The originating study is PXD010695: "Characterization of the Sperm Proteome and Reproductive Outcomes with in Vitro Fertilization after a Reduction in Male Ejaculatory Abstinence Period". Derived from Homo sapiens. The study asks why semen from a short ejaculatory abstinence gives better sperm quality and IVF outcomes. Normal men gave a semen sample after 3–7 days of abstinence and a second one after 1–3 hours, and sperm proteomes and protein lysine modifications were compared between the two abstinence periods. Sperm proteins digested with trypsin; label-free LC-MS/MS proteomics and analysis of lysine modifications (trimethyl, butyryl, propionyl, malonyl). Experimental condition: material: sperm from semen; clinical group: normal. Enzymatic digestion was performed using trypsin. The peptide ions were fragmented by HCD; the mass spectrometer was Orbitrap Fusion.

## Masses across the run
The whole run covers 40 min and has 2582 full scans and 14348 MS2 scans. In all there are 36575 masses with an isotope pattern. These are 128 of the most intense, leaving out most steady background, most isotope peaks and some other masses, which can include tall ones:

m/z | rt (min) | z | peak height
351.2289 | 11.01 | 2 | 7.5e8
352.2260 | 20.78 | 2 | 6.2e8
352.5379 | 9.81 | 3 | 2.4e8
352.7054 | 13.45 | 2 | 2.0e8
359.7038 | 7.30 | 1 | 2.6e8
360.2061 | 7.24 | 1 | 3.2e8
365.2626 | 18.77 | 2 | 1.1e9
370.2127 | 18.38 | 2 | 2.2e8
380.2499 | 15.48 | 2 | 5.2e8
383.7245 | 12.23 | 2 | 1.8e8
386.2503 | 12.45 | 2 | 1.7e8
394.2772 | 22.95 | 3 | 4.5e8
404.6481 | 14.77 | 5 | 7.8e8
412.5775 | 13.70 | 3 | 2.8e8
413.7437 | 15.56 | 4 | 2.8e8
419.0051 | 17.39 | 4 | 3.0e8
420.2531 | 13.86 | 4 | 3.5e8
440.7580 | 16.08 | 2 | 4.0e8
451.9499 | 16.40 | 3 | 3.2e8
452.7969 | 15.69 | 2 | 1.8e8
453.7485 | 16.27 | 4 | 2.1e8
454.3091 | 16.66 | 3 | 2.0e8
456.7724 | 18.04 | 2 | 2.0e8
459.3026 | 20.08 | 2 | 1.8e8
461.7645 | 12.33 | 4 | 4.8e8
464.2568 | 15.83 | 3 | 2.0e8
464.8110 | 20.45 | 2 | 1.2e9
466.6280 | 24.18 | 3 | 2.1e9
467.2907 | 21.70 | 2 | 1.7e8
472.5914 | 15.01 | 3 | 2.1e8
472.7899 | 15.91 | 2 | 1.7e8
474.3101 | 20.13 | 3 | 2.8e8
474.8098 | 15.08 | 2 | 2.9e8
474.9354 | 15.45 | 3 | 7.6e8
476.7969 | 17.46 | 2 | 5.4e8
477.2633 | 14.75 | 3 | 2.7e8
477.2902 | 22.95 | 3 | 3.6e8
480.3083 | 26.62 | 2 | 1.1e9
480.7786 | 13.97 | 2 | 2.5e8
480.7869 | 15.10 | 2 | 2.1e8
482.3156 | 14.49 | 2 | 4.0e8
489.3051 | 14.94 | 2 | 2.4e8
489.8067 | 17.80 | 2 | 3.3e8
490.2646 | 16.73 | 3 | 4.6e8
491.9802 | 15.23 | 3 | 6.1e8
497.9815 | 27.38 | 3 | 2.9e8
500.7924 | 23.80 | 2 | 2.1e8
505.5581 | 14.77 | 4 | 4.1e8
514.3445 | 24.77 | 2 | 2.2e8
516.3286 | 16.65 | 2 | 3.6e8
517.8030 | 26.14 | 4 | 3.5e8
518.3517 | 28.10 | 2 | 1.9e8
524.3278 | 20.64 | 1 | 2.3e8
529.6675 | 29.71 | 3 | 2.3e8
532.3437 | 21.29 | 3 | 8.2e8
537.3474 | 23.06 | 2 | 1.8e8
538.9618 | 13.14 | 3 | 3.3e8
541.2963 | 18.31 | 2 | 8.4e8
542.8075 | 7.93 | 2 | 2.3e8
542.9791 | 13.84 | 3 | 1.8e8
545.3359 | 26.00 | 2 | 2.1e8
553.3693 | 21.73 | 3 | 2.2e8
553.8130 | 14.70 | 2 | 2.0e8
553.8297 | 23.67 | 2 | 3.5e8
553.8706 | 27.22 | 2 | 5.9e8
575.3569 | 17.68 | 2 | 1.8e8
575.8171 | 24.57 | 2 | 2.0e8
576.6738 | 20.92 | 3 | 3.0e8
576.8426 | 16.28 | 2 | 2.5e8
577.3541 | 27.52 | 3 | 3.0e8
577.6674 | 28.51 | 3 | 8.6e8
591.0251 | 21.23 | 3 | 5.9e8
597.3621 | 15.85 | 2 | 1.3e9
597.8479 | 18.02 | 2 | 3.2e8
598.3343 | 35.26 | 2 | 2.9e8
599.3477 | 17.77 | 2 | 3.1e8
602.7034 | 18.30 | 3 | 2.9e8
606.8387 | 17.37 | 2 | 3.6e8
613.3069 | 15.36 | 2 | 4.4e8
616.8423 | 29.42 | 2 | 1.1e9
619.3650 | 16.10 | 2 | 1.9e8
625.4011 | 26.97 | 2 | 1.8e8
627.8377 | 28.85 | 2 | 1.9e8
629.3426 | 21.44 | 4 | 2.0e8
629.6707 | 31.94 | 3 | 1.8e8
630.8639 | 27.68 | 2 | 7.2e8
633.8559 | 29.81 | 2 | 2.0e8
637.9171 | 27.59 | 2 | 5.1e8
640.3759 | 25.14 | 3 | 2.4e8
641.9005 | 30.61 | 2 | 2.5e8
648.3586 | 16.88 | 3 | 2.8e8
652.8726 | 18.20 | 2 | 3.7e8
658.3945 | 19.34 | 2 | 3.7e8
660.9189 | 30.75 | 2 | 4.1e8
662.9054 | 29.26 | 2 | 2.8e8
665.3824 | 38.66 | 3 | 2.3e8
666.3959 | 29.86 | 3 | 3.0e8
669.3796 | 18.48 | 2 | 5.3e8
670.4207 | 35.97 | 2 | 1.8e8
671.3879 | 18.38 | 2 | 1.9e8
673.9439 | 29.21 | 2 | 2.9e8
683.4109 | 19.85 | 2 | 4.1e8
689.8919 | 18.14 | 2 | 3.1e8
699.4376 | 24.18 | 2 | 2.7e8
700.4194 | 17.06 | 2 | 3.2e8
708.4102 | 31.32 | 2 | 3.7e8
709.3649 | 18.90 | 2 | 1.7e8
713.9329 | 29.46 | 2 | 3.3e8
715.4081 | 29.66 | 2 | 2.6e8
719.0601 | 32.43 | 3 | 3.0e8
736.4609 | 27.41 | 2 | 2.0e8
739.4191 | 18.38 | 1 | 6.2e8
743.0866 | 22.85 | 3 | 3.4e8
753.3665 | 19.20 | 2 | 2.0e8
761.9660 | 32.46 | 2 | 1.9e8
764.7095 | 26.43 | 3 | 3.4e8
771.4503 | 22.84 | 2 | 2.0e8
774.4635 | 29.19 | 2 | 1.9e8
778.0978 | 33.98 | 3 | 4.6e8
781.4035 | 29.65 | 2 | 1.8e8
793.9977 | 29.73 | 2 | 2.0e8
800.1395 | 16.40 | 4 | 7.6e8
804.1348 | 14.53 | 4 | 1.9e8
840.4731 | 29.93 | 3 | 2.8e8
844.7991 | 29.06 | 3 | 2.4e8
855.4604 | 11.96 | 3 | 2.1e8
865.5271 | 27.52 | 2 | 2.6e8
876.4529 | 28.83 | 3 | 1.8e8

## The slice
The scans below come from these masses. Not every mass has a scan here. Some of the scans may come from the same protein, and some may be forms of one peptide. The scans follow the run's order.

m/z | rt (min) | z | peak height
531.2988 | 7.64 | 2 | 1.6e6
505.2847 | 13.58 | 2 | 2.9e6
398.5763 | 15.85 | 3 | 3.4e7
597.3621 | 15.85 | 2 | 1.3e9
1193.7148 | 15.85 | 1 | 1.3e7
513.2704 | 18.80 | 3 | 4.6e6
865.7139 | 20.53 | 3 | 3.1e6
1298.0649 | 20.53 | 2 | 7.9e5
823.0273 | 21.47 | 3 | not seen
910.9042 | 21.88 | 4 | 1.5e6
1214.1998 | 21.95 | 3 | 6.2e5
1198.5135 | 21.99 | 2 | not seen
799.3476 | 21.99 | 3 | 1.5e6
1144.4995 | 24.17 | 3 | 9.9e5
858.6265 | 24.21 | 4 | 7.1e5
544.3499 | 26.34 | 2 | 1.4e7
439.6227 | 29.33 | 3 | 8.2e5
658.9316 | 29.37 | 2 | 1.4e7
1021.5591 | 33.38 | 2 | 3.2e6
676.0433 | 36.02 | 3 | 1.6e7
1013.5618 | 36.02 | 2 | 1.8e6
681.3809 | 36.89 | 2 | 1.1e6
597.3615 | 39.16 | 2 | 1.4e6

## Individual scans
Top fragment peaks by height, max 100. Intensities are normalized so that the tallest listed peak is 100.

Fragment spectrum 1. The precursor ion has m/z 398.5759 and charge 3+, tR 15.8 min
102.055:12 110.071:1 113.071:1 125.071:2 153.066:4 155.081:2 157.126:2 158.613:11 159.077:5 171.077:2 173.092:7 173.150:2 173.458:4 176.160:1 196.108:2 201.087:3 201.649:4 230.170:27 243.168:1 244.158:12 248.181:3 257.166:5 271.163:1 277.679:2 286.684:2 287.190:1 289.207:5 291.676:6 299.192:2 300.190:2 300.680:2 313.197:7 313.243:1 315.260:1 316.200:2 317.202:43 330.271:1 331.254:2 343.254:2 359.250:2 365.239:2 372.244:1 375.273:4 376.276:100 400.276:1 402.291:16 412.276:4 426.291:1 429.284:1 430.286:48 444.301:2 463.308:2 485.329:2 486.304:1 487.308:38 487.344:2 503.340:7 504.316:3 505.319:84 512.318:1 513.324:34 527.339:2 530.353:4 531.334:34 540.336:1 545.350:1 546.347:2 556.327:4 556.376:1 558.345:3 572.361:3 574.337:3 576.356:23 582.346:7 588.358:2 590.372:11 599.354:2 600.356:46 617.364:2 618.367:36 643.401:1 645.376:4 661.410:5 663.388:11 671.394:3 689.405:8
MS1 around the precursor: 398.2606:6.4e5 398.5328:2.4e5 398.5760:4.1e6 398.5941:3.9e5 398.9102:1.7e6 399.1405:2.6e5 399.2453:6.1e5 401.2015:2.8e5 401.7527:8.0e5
What each peak is: 102.055 = Imm-E | 159.077 = internal-SA | 173.092 = internal-AE-CO | 201.087 = internal-AE | 230.170 = whole tag | 244.158 = y2-H2O++ | 289.207 = a1 | 317.202 = b1 | 359.250 = y1-NH3 | 376.276 = y1 | 402.291 = a2 | 412.276 = b2-H2O | 430.286 = b2 | 487.308 = y2-H2O | 503.340 = a3 | 505.319 = y2 | 513.324 = b3-H2O | 531.334 = b3 | 558.345 = y3-H2O | 576.356 = y3 | 590.372 = a4 | 600.356 = b4-H2O | 618.367 = b4 | 645.376 = y4-H2O | 661.410 = a5 | 663.388 = y4 | 671.394 = b5-H2O | 689.405 = b5
Best hit: [+229.1629]-SLTSAEK[+229.1629] - 98%

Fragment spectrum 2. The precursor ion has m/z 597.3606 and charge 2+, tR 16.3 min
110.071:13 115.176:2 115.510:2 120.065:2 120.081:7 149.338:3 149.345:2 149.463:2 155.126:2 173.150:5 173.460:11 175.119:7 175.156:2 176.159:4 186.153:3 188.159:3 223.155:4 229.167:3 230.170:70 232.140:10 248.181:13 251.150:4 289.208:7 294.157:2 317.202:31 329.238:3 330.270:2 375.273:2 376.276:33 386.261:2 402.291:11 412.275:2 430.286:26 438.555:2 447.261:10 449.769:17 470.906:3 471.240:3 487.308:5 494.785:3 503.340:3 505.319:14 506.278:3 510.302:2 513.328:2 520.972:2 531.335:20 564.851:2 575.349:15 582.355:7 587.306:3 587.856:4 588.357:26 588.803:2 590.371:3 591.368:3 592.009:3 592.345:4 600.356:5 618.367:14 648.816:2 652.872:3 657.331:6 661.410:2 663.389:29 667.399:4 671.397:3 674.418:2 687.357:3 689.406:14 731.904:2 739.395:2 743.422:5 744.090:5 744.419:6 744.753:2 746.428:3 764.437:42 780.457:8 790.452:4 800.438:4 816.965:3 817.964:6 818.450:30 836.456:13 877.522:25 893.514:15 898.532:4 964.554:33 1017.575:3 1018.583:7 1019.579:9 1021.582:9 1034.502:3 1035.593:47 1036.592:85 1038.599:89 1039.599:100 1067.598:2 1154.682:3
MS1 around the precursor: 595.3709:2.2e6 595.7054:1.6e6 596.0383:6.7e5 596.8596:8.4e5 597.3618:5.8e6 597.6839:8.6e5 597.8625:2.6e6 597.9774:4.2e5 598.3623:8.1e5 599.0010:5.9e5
Same neutral mass as scan 1, at another charge. The peaks in common include scan 1's b1, b2, b3, b4, b5, y1, y2 and y4.
What each peak is: 230.170 = whole tag | 289.208 = a1 | 317.202 = b1 | 376.276 = y1 | 402.291 = a2 | 412.275 = b2-H2O | 430.286 = b2 | 487.308 = y2-H2O | 503.340 = a3 | 505.319 = y2 | 513.328 = b3-H2O | 531.335 = b3 | 588.357 = p-H2O++ | 590.371 = a4 | 600.356 = b4-H2O | 618.367 = b4 | 661.410 = a5 | 663.389 = y4 | 671.397 = b5-H2O | 689.406 = b5 | 746.428 = y5-H2O | 764.437 = y5 | 790.452 = a6 | 800.438 = b6-H2O | 818.450 = b6 | 877.522 = y6
Best hit: [+229.1629]-SLTSAEK[+229.1629] - 99%

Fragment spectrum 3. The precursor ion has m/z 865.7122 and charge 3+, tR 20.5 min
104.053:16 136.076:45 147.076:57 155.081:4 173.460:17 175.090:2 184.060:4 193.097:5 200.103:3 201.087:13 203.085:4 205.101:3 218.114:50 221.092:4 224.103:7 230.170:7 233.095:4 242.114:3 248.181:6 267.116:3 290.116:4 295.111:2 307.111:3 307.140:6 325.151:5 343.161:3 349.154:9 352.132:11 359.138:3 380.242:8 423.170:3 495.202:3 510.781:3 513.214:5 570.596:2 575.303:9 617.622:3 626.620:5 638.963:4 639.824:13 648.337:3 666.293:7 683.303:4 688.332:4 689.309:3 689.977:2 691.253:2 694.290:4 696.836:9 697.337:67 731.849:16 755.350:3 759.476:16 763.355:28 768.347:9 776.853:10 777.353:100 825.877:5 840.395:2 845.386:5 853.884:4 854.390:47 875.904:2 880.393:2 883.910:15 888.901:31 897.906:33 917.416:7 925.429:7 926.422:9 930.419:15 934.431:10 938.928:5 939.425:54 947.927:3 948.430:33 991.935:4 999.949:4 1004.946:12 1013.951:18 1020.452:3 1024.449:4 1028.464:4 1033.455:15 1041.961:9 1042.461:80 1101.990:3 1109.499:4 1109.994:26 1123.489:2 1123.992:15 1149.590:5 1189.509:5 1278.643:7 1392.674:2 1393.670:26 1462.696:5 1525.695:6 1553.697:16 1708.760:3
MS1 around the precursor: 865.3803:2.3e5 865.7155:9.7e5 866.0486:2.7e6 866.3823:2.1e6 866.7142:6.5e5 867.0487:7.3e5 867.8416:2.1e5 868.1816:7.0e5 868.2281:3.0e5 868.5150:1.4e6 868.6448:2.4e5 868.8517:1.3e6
What each peak is: 104.053 = Imm-M | 136.076 = Imm-Y | 147.076 = y1 | 155.081 = internal-PG | 175.090 = internal-MA-CO | 193.097 = internal-GY-CO | 200.103 = y2-H2O | 201.087 = y2-NH3 | 203.085 = internal-MA | 205.101 = internal-TM-CO | 218.114 = y2 | 221.092 = internal-GY | 224.103 = internal-PGS-H2O | 230.170 = whole tag | 233.095 = internal-TM | 242.114 = internal-PGS | 267.116 = internal-YM-CO | 290.116 = internal-TMG | 295.111 = internal-YM | 343.161 = internal-PGST | 349.154 = y3 | 352.132 = internal-MGY | 380.242 = b3++ | 423.170 = internal-GYMA | 510.781 = b5++ | 575.303 = b6++ | 639.824 = b7++ | 688.332 = b8-H2O++ | 697.337 = b8++ | 759.476 = b3 | 768.347 = b9-H2O++ | 777.353 = b9++ | 825.877 = b10++ | 845.386 = b11-H2O++ | 854.390 = b11++ | 888.901 = b12-H2O++ | 897.906 = b12++ | 939.425 = b13-H2O++ | 948.430 = b13++ | 1004.946 = b14-H2O++ | 1013.951 = b14++ | 1033.455 = b15-H2O++ | 1042.461 = b15++ | 1123.992 = b16++ | 1149.590 = b6 | 1189.509 = b17++ | 1278.643 = b7 | 1393.670 = b8 | 1525.695 = a9 | 1553.697 = b9
Best hit: [+229.1629]-GK[+229.1629]DTC[+57.0215]EEDC[+57.0215]PGSTMGYMAQ - 99%

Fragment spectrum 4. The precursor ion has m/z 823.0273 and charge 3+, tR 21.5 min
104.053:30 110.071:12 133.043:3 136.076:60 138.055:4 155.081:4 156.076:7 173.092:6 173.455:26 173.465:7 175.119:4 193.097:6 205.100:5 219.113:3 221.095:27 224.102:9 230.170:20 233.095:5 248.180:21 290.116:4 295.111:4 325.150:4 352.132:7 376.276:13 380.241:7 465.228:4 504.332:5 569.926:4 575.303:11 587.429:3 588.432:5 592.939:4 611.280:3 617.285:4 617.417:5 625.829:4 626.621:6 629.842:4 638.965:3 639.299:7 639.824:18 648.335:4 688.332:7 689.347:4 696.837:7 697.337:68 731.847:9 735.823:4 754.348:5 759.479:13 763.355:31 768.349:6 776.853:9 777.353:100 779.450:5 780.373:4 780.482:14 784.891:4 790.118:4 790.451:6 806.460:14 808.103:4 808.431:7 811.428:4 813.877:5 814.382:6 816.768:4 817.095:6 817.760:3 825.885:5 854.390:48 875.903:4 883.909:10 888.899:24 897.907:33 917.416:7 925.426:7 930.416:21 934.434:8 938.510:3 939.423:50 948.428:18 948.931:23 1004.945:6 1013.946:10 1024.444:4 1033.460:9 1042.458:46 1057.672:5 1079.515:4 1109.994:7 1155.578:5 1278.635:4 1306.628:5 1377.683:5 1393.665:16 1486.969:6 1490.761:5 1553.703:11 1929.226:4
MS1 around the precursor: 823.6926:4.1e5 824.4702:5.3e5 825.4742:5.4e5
Relative to scan 3, this peptide measures about 128.05 Da lighter. Recurring here: that scan's b9, b9++, b10++, b11++, b12++, b13++, b14++ and b15++. Shifted by that mass: that scan's y3 to 221.095 (y2 here).
What each peak is: 104.053 = Imm-M | 133.043 = Imm-C(cam) | 136.076 = Imm-Y | 155.081 = internal-PG | 205.100 = internal-TM-CO | 221.095 = y2 | 230.170 = whole tag | 233.095 = internal-TM | 290.116 = internal-TMG | 295.111 = internal-YM | 352.132 = internal-MGY | 380.241 = b3++ | 575.303 = b6++ | 639.824 = b7++ | 688.332 = b8-H2O++ | 697.337 = b8++ | 759.479 = b3 | 768.349 = b9-H2O++ | 777.353 = b9++ | 825.885 = b10++ | 854.390 = b11++ | 888.899 = b12-H2O++ | 897.907 = b12++ | 939.423 = b13-H2O++ | 948.428 = b13++ | 948.931 = b13++ M+1 | 1004.945 = b14-H2O++ | 1013.946 = b14++ | 1033.460 = b15-H2O++ | 1042.458 = b15++ | 1278.635 = b7 | 1393.665 = b8 | 1553.703 = b9
Best hit: [+229.1629]-GK[+229.1629]DTC[+57.0215]EEDC[+57.0215]PGSTMGYMA - 99%

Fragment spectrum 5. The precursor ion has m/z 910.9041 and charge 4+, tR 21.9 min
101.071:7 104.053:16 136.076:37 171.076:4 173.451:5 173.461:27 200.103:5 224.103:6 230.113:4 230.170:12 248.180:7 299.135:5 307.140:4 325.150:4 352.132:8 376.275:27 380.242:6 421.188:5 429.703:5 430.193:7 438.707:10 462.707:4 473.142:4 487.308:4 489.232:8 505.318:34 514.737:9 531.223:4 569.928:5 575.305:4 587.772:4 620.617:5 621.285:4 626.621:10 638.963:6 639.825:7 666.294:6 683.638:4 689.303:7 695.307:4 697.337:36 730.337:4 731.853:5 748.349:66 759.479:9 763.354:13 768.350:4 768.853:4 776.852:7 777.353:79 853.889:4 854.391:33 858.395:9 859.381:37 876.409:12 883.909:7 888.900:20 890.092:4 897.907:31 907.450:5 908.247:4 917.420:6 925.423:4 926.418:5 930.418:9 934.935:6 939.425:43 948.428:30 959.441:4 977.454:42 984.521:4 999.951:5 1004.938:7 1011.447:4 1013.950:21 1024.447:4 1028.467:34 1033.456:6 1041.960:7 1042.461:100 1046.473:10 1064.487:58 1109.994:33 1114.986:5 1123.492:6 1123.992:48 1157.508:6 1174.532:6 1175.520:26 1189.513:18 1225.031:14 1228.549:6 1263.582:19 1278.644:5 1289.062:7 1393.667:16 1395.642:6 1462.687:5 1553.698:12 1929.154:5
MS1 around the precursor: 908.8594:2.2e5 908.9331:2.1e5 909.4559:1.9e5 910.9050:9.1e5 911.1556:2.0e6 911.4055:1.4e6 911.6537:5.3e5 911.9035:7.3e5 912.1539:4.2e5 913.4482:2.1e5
Relative to scan 3, the neutral mass is about 1045.47 Da heavier. Shared peaks include that scan's b9++, b11++, b12++, b13++, b14++, b15++, b16++ and b17++. Moved by the same mass: that scan's y2 to 1263.582 (y8 here).
What each peak is: 101.071 = Imm-Q | 104.053 = Imm-M | 136.076 = Imm-Y | 200.103 = internal-AQ | 230.113 = internal-TQ | 230.170 = whole tag | 352.132 = internal-MGY | 376.275 = y1 | 380.242 = b3++ | 429.703 = y4-H2O++ | 430.193 = y4-NH3++ | 438.707 = y4++ | 473.142 = internal-TQY[+79.9663] | 487.308 = y2-H2O | 489.232 = y5++ | 505.318 = y2 | 531.223 = internal-PGSTMG | 575.305 = b6++ | 587.772 = y7-H2O++ | 639.825 = b7++ | 689.303 = y9-NH3++ | 697.337 = b8++ | 730.337 = y3-H2O | 748.349 = y3 | 759.479 = b3 | 768.350 = b9-H2O++ | 768.853 = b9-H2O++ M+1 | 777.353 = b9++ | 854.391 = b11++ | 858.395 = y4-H2O | 859.381 = y4-NH3 | 876.409 = y4 | 888.900 = b12-H2O++ | 897.907 = b12++ | 939.425 = b13-H2O++ | 948.428 = b13++ | 959.441 = y5-H2O | 977.454 = y5 | 1004.938 = b14-H2O++ | 1013.950 = b14++ | 1033.456 = b15-H2O++ | 1042.461 = b15++ | 1046.473 = y6-H2O | 1064.487 = y6 | 1114.986 = b16-H2O++ | 1123.992 = b16++ | 1174.532 = y7-H2O | 1175.520 = y7-NH3 | 1189.513 = b17++ | 1225.031 = b18++ | 1263.582 = y8 | 1278.644 = b7 | 1289.062 = b19++ | 1393.667 = b8 | 1553.698 = b9
Best hit: [+229.1629]-GK[+229.1629]DTC[+57.0215]EEDC[+57.0215]PGSTMGYMAQSTQY[+79.9663]EK[+229.1629] - 99%

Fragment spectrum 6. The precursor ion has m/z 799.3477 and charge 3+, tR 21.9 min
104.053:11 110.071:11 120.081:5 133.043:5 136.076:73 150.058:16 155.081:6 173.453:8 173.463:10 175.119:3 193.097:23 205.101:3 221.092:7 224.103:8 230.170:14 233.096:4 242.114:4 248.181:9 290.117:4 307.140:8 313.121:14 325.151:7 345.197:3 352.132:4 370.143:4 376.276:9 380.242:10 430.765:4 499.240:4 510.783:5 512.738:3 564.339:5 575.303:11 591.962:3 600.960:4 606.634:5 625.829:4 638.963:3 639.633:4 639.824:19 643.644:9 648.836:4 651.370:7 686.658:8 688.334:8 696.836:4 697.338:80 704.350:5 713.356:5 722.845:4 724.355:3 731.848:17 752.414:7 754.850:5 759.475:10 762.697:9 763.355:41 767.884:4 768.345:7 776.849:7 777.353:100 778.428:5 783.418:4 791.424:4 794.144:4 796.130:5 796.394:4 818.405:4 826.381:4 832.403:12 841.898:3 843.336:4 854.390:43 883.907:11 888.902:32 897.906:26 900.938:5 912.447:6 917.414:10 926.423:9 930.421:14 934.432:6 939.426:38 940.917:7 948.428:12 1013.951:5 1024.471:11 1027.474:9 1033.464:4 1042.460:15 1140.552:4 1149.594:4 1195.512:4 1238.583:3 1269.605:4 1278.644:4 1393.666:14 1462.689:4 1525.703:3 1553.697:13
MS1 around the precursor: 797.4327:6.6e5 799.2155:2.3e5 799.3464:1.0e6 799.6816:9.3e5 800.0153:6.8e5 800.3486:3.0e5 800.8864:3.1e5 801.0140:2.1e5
Compared with scan 4, the neutral mass is about 71.04 Da lighter. Recurring here: that scan's b8++, b9, b9++, b11++, b12++, b13++, b14++ and b15++. Moved by the same mass: scan 4's y2 to 150.058 (y1 here).
What each peak is: 104.053 = Imm-M | 133.043 = Imm-C(cam) | 136.076 = Imm-Y | 150.058 = y1 | 155.081 = internal-PG | 193.097 = internal-GY-CO | 205.101 = internal-TM-CO | 221.092 = internal-GY | 224.103 = internal-PGS-H2O | 230.170 = whole tag | 233.096 = internal-TM | 242.114 = internal-PGS | 290.117 = internal-TMG | 313.121 = y2 | 352.132 = y3-H2O | 370.143 = y3 | 380.242 = b3++ | 430.765 = b4++ | 510.783 = b5++ | 575.303 = b6++ | 639.824 = b7++ | 688.334 = b8-H2O++ | 697.338 = b8++ | 759.475 = b3 | 768.345 = b9-H2O++ | 777.353 = b9++ | 843.336 = y8 | 854.390 = b11++ | 888.902 = b12-H2O++ | 897.906 = b12++ | 939.426 = b13-H2O++ | 948.428 = b13++ | 1013.951 = b14++ | 1033.464 = b15-H2O++ | 1042.460 = b15++ | 1149.594 = b6 | 1278.644 = b7 | 1393.666 = b8 | 1525.703 = a9 | 1553.697 = b9
Best hit: [+229.1629]-GK[+229.1629]DTC[+57.0215]EEDC[+57.0215]PGSTMGYM - 99%

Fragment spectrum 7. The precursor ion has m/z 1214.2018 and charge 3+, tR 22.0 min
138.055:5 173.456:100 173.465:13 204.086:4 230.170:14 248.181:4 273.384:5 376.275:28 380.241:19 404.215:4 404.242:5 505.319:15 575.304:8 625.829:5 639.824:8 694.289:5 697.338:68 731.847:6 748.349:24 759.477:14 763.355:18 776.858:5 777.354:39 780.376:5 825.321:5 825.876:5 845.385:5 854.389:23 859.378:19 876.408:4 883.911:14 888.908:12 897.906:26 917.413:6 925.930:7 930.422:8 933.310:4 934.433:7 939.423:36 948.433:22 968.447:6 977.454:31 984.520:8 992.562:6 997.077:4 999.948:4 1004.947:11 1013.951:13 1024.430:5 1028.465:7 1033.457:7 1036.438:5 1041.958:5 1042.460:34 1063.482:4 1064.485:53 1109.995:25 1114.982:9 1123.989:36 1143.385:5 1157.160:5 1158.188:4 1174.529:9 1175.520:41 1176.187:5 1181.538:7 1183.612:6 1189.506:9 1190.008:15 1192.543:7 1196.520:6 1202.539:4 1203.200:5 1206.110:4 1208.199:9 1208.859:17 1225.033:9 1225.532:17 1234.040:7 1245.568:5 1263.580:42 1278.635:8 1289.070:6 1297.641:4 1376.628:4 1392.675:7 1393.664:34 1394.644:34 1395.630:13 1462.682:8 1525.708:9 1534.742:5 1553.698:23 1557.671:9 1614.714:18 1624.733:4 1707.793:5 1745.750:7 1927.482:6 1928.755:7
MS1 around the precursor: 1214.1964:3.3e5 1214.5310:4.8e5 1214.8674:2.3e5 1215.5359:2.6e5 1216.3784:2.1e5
Same neutral mass as scan 5, at another charge and at about the same time. Shared peaks include that scan's b19++, y1, y2, y3, y4, y5, y6 and y8.
What each peak is: 230.170 = whole tag | 376.275 = y1 | 380.241 = b3++ | 505.319 = y2 | 575.304 = b6++ | 639.824 = b7++ | 697.338 = b8++ | 748.349 = y3 | 759.477 = b3 | 777.354 = b9++ | 825.876 = b10++ | 845.385 = b11-H2O++ | 854.389 = b11++ | 859.378 = y4-NH3 | 876.408 = y4 | 888.908 = b12-H2O++ | 897.906 = b12++ | 939.423 = b13-H2O++ | 948.433 = b13++ | 977.454 = y5 | 1004.947 = b14-H2O++ | 1013.951 = b14++ | 1033.457 = b15-H2O++ | 1042.460 = b15++ | 1064.485 = y6 | 1114.982 = b16-H2O++ | 1123.989 = b16++ | 1174.529 = y7-H2O | 1175.520 = y7-NH3 | 1181.538 = p-H3PO4+++ | 1189.506 = b17++ | 1190.008 = b17++ M+1 | 1192.543 = y7 | 1208.199 = p-H2O+++ | 1225.033 = b18++ | 1225.532 = b18++ M+1 | 1245.568 = y8-H2O | 1263.580 = y8 | 1278.635 = b7 | 1289.070 = b19++ | 1376.628 = b8-NH3 | 1393.664 = b8 | 1525.708 = a9 | 1553.698 = b9 | 1557.671 = y10 | 1614.714 = y11 | 1745.750 = y12
Best hit: [+229.1629]-GK[+229.1629]DTC[+57.0215]EEDC[+57.0215]PGSTMGYMAQSTQY[+79.9663]EK[+229.1629] - 99%

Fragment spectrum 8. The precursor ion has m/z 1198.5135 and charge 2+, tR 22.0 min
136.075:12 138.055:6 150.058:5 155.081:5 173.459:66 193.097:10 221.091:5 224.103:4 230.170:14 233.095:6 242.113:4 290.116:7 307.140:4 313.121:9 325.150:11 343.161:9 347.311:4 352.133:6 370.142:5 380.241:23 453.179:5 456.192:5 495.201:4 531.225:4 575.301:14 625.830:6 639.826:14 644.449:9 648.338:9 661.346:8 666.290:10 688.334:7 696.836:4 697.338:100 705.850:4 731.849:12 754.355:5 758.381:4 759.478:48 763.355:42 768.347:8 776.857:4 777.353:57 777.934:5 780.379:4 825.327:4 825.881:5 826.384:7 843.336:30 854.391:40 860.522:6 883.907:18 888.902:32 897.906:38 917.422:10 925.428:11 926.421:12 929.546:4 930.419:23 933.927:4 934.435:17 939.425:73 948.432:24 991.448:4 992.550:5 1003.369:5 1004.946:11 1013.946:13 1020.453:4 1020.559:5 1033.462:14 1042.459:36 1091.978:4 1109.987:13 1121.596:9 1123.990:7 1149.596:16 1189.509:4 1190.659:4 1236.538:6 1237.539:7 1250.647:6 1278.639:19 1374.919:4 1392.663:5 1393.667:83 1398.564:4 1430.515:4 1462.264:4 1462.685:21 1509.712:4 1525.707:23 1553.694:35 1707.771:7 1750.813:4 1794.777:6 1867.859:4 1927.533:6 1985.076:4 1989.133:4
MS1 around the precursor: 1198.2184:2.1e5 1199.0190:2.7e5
Same neutral mass as scan 6, in a different charge state and at about the same time. The peaks in common include that scan's b12++, b13++, b14++, b15++, y1, y2, y3 and y8.
What each peak is: 136.075 = Imm-Y | 150.058 = y1 | 155.081 = internal-PG | 193.097 = internal-GY-CO | 221.091 = internal-GY | 224.103 = internal-PGS-H2O | 230.170 = whole tag | 233.095 = internal-TM | 242.113 = internal-PGS | 290.116 = internal-TMG | 313.121 = y2 | 343.161 = internal-PGST | 352.133 = y3-H2O | 370.142 = y3 | 453.179 = internal-TMGY | 531.225 = internal-PGSTMG | 644.449 = b2 | 688.334 = b8-H2O++ | 697.338 = b8++ | 759.478 = b3 | 768.347 = b9-H2O++ | 777.353 = b9++ | 825.327 = y8-H2O | 825.881 = b10++ | 826.384 = b10++ M+1 | 843.336 = y8 | 854.391 = b11++ | 860.522 = b4 | 888.902 = b12-H2O++ | 897.906 = b12++ | 939.425 = b13-H2O++ | 948.432 = b13++ | 1003.369 = y9 | 1004.946 = b14-H2O++ | 1013.946 = b14++ | 1020.559 = b5 | 1033.462 = b15-H2O++ | 1042.459 = b15++ | 1121.596 = a6 | 1123.990 = b16++ | 1149.596 = b6 | 1189.509 = p-H2O++ | 1250.647 = a7 | 1278.639 = b7 | 1393.667 = b8 | 1525.707 = a9 | 1553.694 = b9 | 1707.771 = b11
Best hit: [+229.1629]-GK[+229.1629]DTC[+57.0215]EEDC[+57.0215]PGSTMGYM - 99%

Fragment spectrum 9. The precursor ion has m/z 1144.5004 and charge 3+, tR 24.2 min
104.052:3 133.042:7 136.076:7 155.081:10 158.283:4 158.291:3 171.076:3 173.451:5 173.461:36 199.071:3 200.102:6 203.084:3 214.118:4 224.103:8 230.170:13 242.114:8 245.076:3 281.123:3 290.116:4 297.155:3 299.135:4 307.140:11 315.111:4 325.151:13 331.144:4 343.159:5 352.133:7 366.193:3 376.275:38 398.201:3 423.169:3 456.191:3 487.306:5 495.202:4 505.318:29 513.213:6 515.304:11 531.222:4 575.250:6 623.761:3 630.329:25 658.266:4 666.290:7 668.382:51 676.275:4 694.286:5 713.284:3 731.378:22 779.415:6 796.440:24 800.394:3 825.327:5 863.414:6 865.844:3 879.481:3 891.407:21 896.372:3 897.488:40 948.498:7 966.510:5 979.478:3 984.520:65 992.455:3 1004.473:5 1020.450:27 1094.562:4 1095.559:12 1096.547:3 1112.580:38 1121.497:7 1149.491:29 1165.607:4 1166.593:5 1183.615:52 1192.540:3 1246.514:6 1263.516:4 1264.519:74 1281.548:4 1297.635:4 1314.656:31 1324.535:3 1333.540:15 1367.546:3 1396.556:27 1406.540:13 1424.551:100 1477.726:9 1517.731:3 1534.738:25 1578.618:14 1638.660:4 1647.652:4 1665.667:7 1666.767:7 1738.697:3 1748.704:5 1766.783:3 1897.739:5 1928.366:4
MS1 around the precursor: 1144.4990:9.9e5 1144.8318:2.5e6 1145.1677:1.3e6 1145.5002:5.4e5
What each peak is: 104.052 = Imm-M | 133.042 = Imm-C(cam) | 136.076 = Imm-Y | 155.081 = internal-PG | 200.102 = internal-AQ | 203.084 = internal-MA | 224.103 = internal-PGS-H2O | 230.170 = whole tag | 242.114 = internal-PGS | 245.076 = internal-ED | 290.116 = internal-TMG | 315.111 = internal-C[+57.0215]PG | 331.144 = internal-MAQ | 343.159 = internal-PGST | 352.133 = internal-MGY | 366.193 = b4++ | 376.275 = y1 | 423.169 = internal-GYMA | 487.306 = a2 | 505.318 = y2 | 515.304 = b2 | 531.222 = internal-PGSTMG | 575.250 = b7++ | 623.761 = b8-H2O++ | 630.329 = b3 | 668.382 = y3 | 731.378 = b4 | 779.415 = y4-NH3 | 796.440 = y4 | 863.414 = a5 | 879.481 = y5-H2O | 891.407 = b5 | 897.488 = y5 | 966.510 = y6-H2O | 984.520 = y6 | 992.455 = a6 | 1004.473 = y16++ | 1020.450 = b6 | 1094.562 = y7-H2O | 1095.559 = y7-NH3 | 1112.580 = y7 | 1121.497 = a7 | 1149.491 = b7 | 1165.607 = y8-H2O | 1166.593 = y8-NH3 | 1183.615 = y8 | 1246.514 = b8-H2O | 1264.519 = b8 | 1297.635 = y9-NH3 | 1314.656 = y9 | 1396.556 = a9 | 1406.540 = b9-H2O | 1424.551 = b9 | 1477.726 = y10 | 1534.738 = y11 | 1578.618 = b11 | 1647.652 = b12-H2O | 1665.667 = b12 | 1748.704 = b13-H2O | 1897.739 = b14
Best hit: [+229.1629]-GK[+100.0160]DTC[+57.0215]EEDC[+57.0215]PGSTMGYMAQSTQYEK[+229.1629] - 90%

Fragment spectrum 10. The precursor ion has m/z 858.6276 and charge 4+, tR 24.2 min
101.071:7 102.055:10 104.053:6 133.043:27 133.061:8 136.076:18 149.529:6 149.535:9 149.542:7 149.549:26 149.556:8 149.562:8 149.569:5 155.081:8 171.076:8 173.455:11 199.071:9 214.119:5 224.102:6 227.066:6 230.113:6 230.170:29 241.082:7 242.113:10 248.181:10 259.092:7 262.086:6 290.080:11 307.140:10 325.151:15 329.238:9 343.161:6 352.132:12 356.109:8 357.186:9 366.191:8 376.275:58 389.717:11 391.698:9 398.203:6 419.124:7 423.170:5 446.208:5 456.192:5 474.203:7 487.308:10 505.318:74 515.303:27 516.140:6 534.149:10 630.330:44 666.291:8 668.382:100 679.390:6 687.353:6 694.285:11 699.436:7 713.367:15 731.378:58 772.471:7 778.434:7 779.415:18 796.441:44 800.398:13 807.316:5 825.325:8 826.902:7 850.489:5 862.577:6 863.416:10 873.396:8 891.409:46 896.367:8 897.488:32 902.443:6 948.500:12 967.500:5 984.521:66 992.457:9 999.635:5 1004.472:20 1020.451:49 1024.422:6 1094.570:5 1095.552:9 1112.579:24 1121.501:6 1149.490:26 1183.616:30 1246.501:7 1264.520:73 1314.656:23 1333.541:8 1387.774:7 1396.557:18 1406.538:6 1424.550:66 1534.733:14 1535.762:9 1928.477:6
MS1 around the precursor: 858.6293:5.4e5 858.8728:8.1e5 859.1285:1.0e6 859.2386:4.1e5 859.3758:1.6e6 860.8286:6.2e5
Same neutral mass as scan 9, in a different charge state and at about the same time. Shared peaks include that scan's y4, y5, y6, y7, y8, y9, y11 and y16++.
What each peak is: 101.071 = Imm-Q | 102.055 = Imm-E | 104.053 = Imm-M | 133.043 = Imm-C(cam) | 136.076 = Imm-Y | 155.081 = internal-PG | 224.102 = internal-PGS-H2O | 230.113 = internal-TQ | 230.170 = whole tag | 241.082 = internal-EE-H2O | 242.113 = internal-PGS | 259.092 = internal-EE | 262.086 = internal-TC[+57.0215] | 290.080 = internal-C[+57.0215]E | 343.161 = internal-PGST | 352.132 = internal-MGY | 357.186 = b4-H2O++ | 366.191 = b4++ | 376.275 = y1 | 389.717 = y4-H2O++ | 419.124 = internal-C[+57.0215]EE | 423.170 = internal-GYMA | 446.208 = b5++ | 474.203 = internal-PGSTM | 487.308 = a2 | 505.318 = y2 | 515.303 = b2 | 534.149 = internal-C[+57.0215]EED | 630.330 = b3 | 668.382 = y3 | 713.367 = b4-H2O | 731.378 = b4 | 778.434 = y4-H2O | 779.415 = y4-NH3 | 796.441 = y4 | 863.416 = a5 | 873.396 = b5-H2O | 891.409 = b5 | 897.488 = y5 | 967.500 = y6-NH3 | 984.521 = y6 | 992.457 = a6 | 1004.472 = y16++ | 1020.451 = b6 | 1094.570 = y7-H2O | 1095.552 = y7-NH3 | 1112.579 = y7 | 1121.501 = a7 | 1149.490 = b7 | 1183.616 = y8 | 1246.501 = b8-H2O | 1264.520 = b8 | 1314.656 = y9 | 1396.557 = a9 | 1406.538 = b9-H2O | 1424.550 = b9 | 1534.733 = y11
Best hit: [+229.1629]-GK[+100.0160]DTC[+57.0215]EEDC[+57.0215]PGSTMGYMAQSTQYEK[+229.1629] - 90%

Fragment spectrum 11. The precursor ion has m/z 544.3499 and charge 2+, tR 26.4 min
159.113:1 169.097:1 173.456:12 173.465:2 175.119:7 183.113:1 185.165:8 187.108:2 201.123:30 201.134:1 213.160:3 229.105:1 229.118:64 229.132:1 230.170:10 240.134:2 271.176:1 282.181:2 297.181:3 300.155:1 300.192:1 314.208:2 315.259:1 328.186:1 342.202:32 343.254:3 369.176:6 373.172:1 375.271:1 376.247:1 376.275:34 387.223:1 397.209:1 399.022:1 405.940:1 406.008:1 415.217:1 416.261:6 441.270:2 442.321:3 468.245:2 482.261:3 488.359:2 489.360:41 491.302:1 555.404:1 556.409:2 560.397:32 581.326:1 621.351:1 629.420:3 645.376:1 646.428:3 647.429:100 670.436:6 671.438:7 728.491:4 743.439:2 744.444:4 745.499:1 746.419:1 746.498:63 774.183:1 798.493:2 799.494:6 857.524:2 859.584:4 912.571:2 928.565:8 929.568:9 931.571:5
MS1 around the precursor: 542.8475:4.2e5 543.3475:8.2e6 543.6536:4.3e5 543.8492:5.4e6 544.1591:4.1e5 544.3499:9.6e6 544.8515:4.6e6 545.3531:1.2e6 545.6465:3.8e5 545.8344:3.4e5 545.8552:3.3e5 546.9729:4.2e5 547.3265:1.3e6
What each peak is: 159.113 = internal-VS-CO | 169.097 = internal-VS-H2O | 185.165 = internal-IV-CO | 187.108 = internal-VS | 201.123 = a2 | 213.160 = internal-IV | 229.118 = b2 | 230.170 = whole tag | 282.181 = internal-IVS-H2O | 300.192 = internal-IVS | 314.208 = a3 | 342.202 = b3 | 376.275 = y1 | 441.270 = b4 | 489.360 = y2 | 560.397 = y3 | 581.326 = b6-H2O | 629.420 = y4-H2O | 647.429 = y4 | 728.491 = y5-H2O | 746.498 = y5 | 859.584 = y6
Best hit: DLIVSALK[+229.1629] - 99%

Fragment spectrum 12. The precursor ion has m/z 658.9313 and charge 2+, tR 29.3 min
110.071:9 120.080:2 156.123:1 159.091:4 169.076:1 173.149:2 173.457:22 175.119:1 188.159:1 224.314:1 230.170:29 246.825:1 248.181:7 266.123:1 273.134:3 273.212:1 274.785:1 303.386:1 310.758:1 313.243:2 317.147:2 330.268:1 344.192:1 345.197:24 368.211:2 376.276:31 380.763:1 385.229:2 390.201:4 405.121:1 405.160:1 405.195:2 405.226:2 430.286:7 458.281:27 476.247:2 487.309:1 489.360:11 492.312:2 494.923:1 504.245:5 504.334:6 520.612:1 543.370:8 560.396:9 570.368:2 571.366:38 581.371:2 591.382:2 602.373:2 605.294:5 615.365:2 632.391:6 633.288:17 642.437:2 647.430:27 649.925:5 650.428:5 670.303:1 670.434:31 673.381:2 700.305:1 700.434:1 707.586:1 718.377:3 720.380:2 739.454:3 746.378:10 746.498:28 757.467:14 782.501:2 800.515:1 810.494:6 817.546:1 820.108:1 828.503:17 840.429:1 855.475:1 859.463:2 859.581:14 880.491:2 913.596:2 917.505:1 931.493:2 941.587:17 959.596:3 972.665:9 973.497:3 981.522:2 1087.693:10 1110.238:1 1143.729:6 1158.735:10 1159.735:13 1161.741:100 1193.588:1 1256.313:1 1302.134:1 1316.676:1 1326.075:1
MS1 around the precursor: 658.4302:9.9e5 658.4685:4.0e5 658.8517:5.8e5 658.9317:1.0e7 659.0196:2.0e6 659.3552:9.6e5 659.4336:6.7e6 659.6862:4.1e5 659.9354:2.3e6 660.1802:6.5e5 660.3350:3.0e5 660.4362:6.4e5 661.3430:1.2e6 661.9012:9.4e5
Compared with scan 11, this peptide measures about 229.16 Da heavier. Shared peaks include that scan's y1, y2, y3, y4, y5 and y6. Moved by the same mass: that scan's b2 to 458.281, b3 to 571.366, b4 to 670.434.
What each peak is: 230.170 = whole tag | 345.197 = b1 | 376.276 = y1 | 430.286 = a2 | 458.281 = b2 | 489.360 = y2 | 543.370 = a3 | 560.396 = y3 | 571.366 = b3 | 642.437 = a4 | 647.430 = y4 | 649.925 = p-H2O++ | 650.428 = p-H2O++ M+1 | 670.434 = b4 | 739.454 = b5-H2O | 746.498 = y5 | 757.467 = b5 | 810.494 = b6-H2O | 828.503 = b6 | 859.581 = y6 | 913.596 = a7 | 941.587 = b7 | 972.665 = y7
Best hit: [+229.1629]-DLIVSALK[+229.1629] - 99%

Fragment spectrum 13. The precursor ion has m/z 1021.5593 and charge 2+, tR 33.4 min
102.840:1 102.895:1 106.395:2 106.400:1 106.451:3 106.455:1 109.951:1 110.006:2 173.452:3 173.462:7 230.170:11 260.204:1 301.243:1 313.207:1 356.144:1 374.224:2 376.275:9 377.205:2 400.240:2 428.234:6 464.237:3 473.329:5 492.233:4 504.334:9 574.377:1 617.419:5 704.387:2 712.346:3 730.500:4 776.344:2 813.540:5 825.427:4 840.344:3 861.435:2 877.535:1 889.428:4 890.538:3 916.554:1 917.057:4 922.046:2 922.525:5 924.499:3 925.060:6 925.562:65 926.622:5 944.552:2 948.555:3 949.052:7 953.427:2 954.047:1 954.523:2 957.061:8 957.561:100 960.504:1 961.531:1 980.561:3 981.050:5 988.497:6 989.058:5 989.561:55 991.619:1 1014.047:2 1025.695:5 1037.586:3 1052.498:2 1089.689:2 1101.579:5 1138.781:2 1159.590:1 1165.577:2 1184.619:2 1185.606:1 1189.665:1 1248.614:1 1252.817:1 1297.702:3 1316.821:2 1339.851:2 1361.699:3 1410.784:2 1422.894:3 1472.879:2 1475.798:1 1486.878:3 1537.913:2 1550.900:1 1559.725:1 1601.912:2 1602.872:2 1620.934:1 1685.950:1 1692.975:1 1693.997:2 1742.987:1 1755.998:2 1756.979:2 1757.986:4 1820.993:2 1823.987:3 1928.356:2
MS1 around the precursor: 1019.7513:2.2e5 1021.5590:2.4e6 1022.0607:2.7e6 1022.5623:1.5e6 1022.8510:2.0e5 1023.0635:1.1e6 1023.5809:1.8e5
What each peak is: 230.170 = whole tag | 376.275 = y1 | 504.334 = y2 | 617.419 = y3 | 730.500 = y4 | 813.540 = y5-CH4SO | 840.344 = b5 | 877.535 = y5 | 926.622 = y6-CH4SO | 953.427 = b6 | 989.561 = p-CH4SO++ | 1025.695 = y7-CH4SO | 1052.498 = b7 | 1089.689 = y7 | 1138.781 = y8-CH4SO | 1165.577 = b8 | 1248.614 = b9-CH4SO | 1252.817 = y9-CH4SO | 1316.821 = y9 | 1339.851 = y10-CH4SO | 1361.699 = b10-CH4SO
Best hit: [+229.1629]-M[+31.9898]DMSNIVLM[+15.9949]LIQK[+229.1629] - 30%; else [+229.1629]-MDM[+31.9898]SNIVLM[+15.9949]LIQK[+229.1629] - 10%
Same sequence; the site is what is uncertain.

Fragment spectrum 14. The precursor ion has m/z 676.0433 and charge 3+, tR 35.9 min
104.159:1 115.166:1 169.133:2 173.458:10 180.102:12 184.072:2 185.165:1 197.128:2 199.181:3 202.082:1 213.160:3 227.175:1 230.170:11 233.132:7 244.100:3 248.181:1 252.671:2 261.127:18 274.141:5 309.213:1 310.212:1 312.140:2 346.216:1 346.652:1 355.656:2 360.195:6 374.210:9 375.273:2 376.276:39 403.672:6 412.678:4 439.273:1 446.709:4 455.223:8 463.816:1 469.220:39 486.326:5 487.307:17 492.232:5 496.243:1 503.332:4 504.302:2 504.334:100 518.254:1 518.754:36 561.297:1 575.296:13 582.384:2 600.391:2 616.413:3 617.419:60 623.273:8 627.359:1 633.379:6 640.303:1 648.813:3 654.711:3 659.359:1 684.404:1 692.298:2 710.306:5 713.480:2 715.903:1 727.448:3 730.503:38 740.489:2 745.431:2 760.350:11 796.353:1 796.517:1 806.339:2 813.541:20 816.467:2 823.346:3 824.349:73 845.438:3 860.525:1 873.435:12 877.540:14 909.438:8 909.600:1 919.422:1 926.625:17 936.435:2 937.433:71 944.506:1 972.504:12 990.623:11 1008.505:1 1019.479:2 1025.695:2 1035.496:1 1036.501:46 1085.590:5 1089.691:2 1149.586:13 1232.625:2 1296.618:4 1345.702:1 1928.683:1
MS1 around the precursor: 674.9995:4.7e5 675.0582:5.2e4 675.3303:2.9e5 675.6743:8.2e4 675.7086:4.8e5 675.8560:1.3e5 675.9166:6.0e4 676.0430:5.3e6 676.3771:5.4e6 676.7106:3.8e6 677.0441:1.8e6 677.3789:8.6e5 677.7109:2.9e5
What each peak is: 184.072 = internal-SN-H2O | 185.165 = internal-IV-CO | 199.181 = internal-LI-CO | 202.082 = internal-SN | 213.160 = internal-IV | 227.175 = internal-LI | 230.170 = whole tag | 233.132 = internal-LM[+15.9949]-CO | 252.671 = y2++ | 261.127 = internal-LM[+15.9949] | 309.213 = y3++ | 360.195 = internal-VLM[+15.9949] | 374.210 = internal-LM[+15.9949]L | 376.276 = y1 | 439.273 = y5++ | 486.326 = y2-H2O | 487.307 = y2-NH3 | 492.232 = b2 | 504.334 = y2 | 600.391 = y3-NH3 | 617.419 = y3 | 623.273 = b3 | 654.711 = p-CH4SO+++ | 692.298 = b4-H2O | 710.306 = b4 | 713.480 = y4-NH3 | 730.503 = y4 | 760.350 = b5-CH4SO | 796.353 = a5 | 806.339 = b5-H2O | 813.541 = y5-CH4SO | 824.349 = b5 | 873.435 = b6-CH4SO | 877.540 = y5 | 909.438 = a6 | 919.422 = b6-H2O | 926.625 = y6-CH4SO | 937.433 = b6 | 972.504 = b7-CH4SO | 990.623 = y6 | 1008.505 = a7 | 1019.479 = b7-NH3 | 1025.695 = y7-CH4SO | 1036.501 = b7 | 1085.590 = b8-CH4SO | 1089.691 = y7 | 1149.586 = b8 | 1232.625 = b9-CH4SO | 1296.618 = b9 | 1345.702 = b10-CH4SO
Best hit: [+229.1629]-M[+15.9949]DMSNIVLM[+15.9949]LIQK[+229.1629] - 98%

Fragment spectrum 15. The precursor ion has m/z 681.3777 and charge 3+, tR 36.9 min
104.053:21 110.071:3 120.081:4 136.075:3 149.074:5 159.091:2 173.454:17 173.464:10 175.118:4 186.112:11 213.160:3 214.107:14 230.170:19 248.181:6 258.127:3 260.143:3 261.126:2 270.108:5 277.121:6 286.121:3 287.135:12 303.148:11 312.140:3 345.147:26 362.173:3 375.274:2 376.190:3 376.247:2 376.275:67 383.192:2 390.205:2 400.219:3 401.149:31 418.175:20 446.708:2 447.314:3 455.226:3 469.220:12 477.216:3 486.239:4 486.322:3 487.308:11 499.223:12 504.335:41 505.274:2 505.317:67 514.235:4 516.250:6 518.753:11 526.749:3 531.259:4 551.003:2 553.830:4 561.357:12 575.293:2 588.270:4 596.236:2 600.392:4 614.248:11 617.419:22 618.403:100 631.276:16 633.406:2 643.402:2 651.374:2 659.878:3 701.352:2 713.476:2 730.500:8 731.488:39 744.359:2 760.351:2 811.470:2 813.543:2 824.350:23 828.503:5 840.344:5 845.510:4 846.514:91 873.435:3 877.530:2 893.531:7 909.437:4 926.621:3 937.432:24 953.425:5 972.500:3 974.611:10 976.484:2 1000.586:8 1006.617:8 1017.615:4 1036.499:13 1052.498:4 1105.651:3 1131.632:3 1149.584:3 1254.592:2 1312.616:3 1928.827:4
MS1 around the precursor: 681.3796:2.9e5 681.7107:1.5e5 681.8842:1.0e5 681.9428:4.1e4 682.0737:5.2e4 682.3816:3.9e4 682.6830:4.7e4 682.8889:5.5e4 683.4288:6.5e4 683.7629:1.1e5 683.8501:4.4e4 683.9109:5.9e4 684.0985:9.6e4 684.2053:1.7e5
Against scan 14, the neutral mass is about 16.00 Da heavier. The peaks in common include that scan's b5, b6, b7, b8, y1, y2, y3 and y4. Moved by the same mass: scan 14's b9 to 1312.616, y5 to 893.531, y6 to 1006.617.
What each peak is: 104.053 = Imm-M | 230.170 = whole tag | 376.190 = internal-VLM[+31.9898] | 376.275 = y1 | 390.205 = internal-LM[+31.9898]L | 486.322 = y2-H2O | 487.308 = y2-NH3 | 504.335 = y2 | 600.392 = y3-NH3 | 617.419 = y3 | 713.476 = y4-NH3 | 730.500 = y4 | 760.351 = b5-CH4SO | 824.350 = b5 | 873.435 = b6-CH4SO | 893.531 = y5 | 909.437 = a6 | 937.432 = b6 | 972.500 = b7-CH4SO | 1006.617 = y6 | 1036.499 = b7 | 1149.584 = b8 | 1312.616 = b9
Best hit: [+229.1629]-M[+15.9949]DMSNIVLM[+31.9898]LIQK[+229.1629] - 50%; else [+229.1629]-MDM[+15.9949]SNIVLM[+31.9898]LIQK[+229.1629] - 40%
Same sequence; the site is what is uncertain.

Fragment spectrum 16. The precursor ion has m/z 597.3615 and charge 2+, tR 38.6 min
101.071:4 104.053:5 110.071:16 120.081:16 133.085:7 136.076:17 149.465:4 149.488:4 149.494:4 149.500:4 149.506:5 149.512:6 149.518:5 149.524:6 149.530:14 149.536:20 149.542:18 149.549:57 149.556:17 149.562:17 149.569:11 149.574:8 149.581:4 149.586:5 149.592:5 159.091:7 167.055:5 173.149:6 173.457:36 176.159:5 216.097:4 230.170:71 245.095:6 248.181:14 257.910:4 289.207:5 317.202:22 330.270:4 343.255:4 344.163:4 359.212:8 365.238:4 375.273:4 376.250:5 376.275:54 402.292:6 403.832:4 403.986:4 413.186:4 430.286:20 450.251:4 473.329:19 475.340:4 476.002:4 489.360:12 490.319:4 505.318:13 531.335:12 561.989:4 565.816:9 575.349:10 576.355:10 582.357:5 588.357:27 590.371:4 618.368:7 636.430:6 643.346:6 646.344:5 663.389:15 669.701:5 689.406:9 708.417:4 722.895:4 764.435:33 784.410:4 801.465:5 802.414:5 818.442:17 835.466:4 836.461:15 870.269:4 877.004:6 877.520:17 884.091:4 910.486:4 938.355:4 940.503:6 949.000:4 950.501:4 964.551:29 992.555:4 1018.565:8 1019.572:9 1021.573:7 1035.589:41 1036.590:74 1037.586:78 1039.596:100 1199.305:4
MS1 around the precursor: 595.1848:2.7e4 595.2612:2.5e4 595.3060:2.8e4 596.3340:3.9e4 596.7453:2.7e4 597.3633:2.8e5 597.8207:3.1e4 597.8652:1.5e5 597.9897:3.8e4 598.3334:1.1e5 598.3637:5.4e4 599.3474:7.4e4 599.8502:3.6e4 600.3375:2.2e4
The same precursor as scan 2, but 22 min later. Recurring here: scan 2's b4, b5, b6, y1, y2, y4, y5 and y6.
What each peak is: 230.170 = whole tag | 289.207 = a1 | 317.202 = b1 | 376.275 = y1 | 402.292 = a2 | 430.286 = b2 | 505.318 = y2 | 531.335 = b3 | 576.355 = y3 | 588.357 = p-H2O++ | 590.371 = a4 | 618.368 = b4 | 663.389 = y4 | 689.406 = b5 | 764.435 = y5 | 818.442 = b6 | 877.520 = y6
Best hit: [+229.1629]-SLTSAEK[+229.1629] - 99%

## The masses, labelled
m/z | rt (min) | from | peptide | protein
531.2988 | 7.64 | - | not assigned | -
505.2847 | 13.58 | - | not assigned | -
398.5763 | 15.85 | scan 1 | [+229.1629]-SLTSAEK[+229.1629] | AKAP4
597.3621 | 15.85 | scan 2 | [+229.1629]-SLTSAEK[+229.1629] | AKAP4
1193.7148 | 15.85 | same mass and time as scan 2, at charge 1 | [+229.1629]-SLTSAEK[+229.1629] | AKAP4
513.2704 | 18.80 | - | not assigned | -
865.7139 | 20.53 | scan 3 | [+229.1629]-GK[+229.1629]DTC[+57.0215]EEDC[+57.0215]PGSTMGYMAQ | AKAP4
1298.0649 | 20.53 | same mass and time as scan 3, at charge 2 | [+229.1629]-GK[+229.1629]DTC[+57.0215]EEDC[+57.0215]PGSTMGYMAQ | AKAP4
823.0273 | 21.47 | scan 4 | [+229.1629]-GK[+229.1629]DTC[+57.0215]EEDC[+57.0215]PGSTMGYMA | AKAP4
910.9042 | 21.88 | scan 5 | [+229.1629]-GK[+229.1629]DTC[+57.0215]EEDC[+57.0215]PGSTMGYMAQSTQY[+79.9663]EK[+229.1629] | AKAP4
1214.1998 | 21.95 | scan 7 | [+229.1629]-GK[+229.1629]DTC[+57.0215]EEDC[+57.0215]PGSTMGYMAQSTQY[+79.9663]EK[+229.1629] | AKAP4
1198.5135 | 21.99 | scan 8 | [+229.1629]-GK[+229.1629]DTC[+57.0215]EEDC[+57.0215]PGSTMGYM | AKAP4
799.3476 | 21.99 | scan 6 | [+229.1629]-GK[+229.1629]DTC[+57.0215]EEDC[+57.0215]PGSTMGYM | AKAP4
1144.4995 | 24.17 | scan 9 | [+229.1629]-GK[+100.0160]DTC[+57.0215]EEDC[+57.0215]PGSTMGYMAQSTQYEK[+229.1629] | AKAP4
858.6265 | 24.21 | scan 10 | [+229.1629]-GK[+100.0160]DTC[+57.0215]EEDC[+57.0215]PGSTMGYMAQSTQYEK[+229.1629] | AKAP4
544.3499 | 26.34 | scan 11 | DLIVSALK[+229.1629] | AKAP4
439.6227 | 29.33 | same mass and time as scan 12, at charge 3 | [+229.1629]-DLIVSALK[+229.1629] | AKAP4
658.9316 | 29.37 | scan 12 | [+229.1629]-DLIVSALK[+229.1629] | AKAP4
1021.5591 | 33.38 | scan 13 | [+229.1629]-M[+31.9898]DMSNIVLM[+15.9949]LIQK[+229.1629] (only a guess) | AKAP4, if the peptide is right
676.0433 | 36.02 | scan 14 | [+229.1629]-M[+15.9949]DMSNIVLM[+15.9949]LIQK[+229.1629] | AKAP4
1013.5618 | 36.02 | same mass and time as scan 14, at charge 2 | [+229.1629]-M[+15.9949]DMSNIVLM[+15.9949]LIQK[+229.1629] | AKAP4
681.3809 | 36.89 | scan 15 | [+229.1629]-M[+15.9949]DMSNIVLM[+31.9898]LIQK[+229.1629] (site uncertain) | AKAP4
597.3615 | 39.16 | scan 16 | [+229.1629]-SLTSAEK[+229.1629] | AKAP4

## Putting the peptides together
- Scans 1, 2, 3, 4, 5, 6, 7, 8, 9, 10, 11, 12, 14, 15 and 16: 7 peptides of A-kinase anchor protein 4 (AKAP4, Q5JQC9). These scans cover residues 489-495, 543-550, 562-586 and 624-636 of its 854 residues. Scan 13 may belong here too.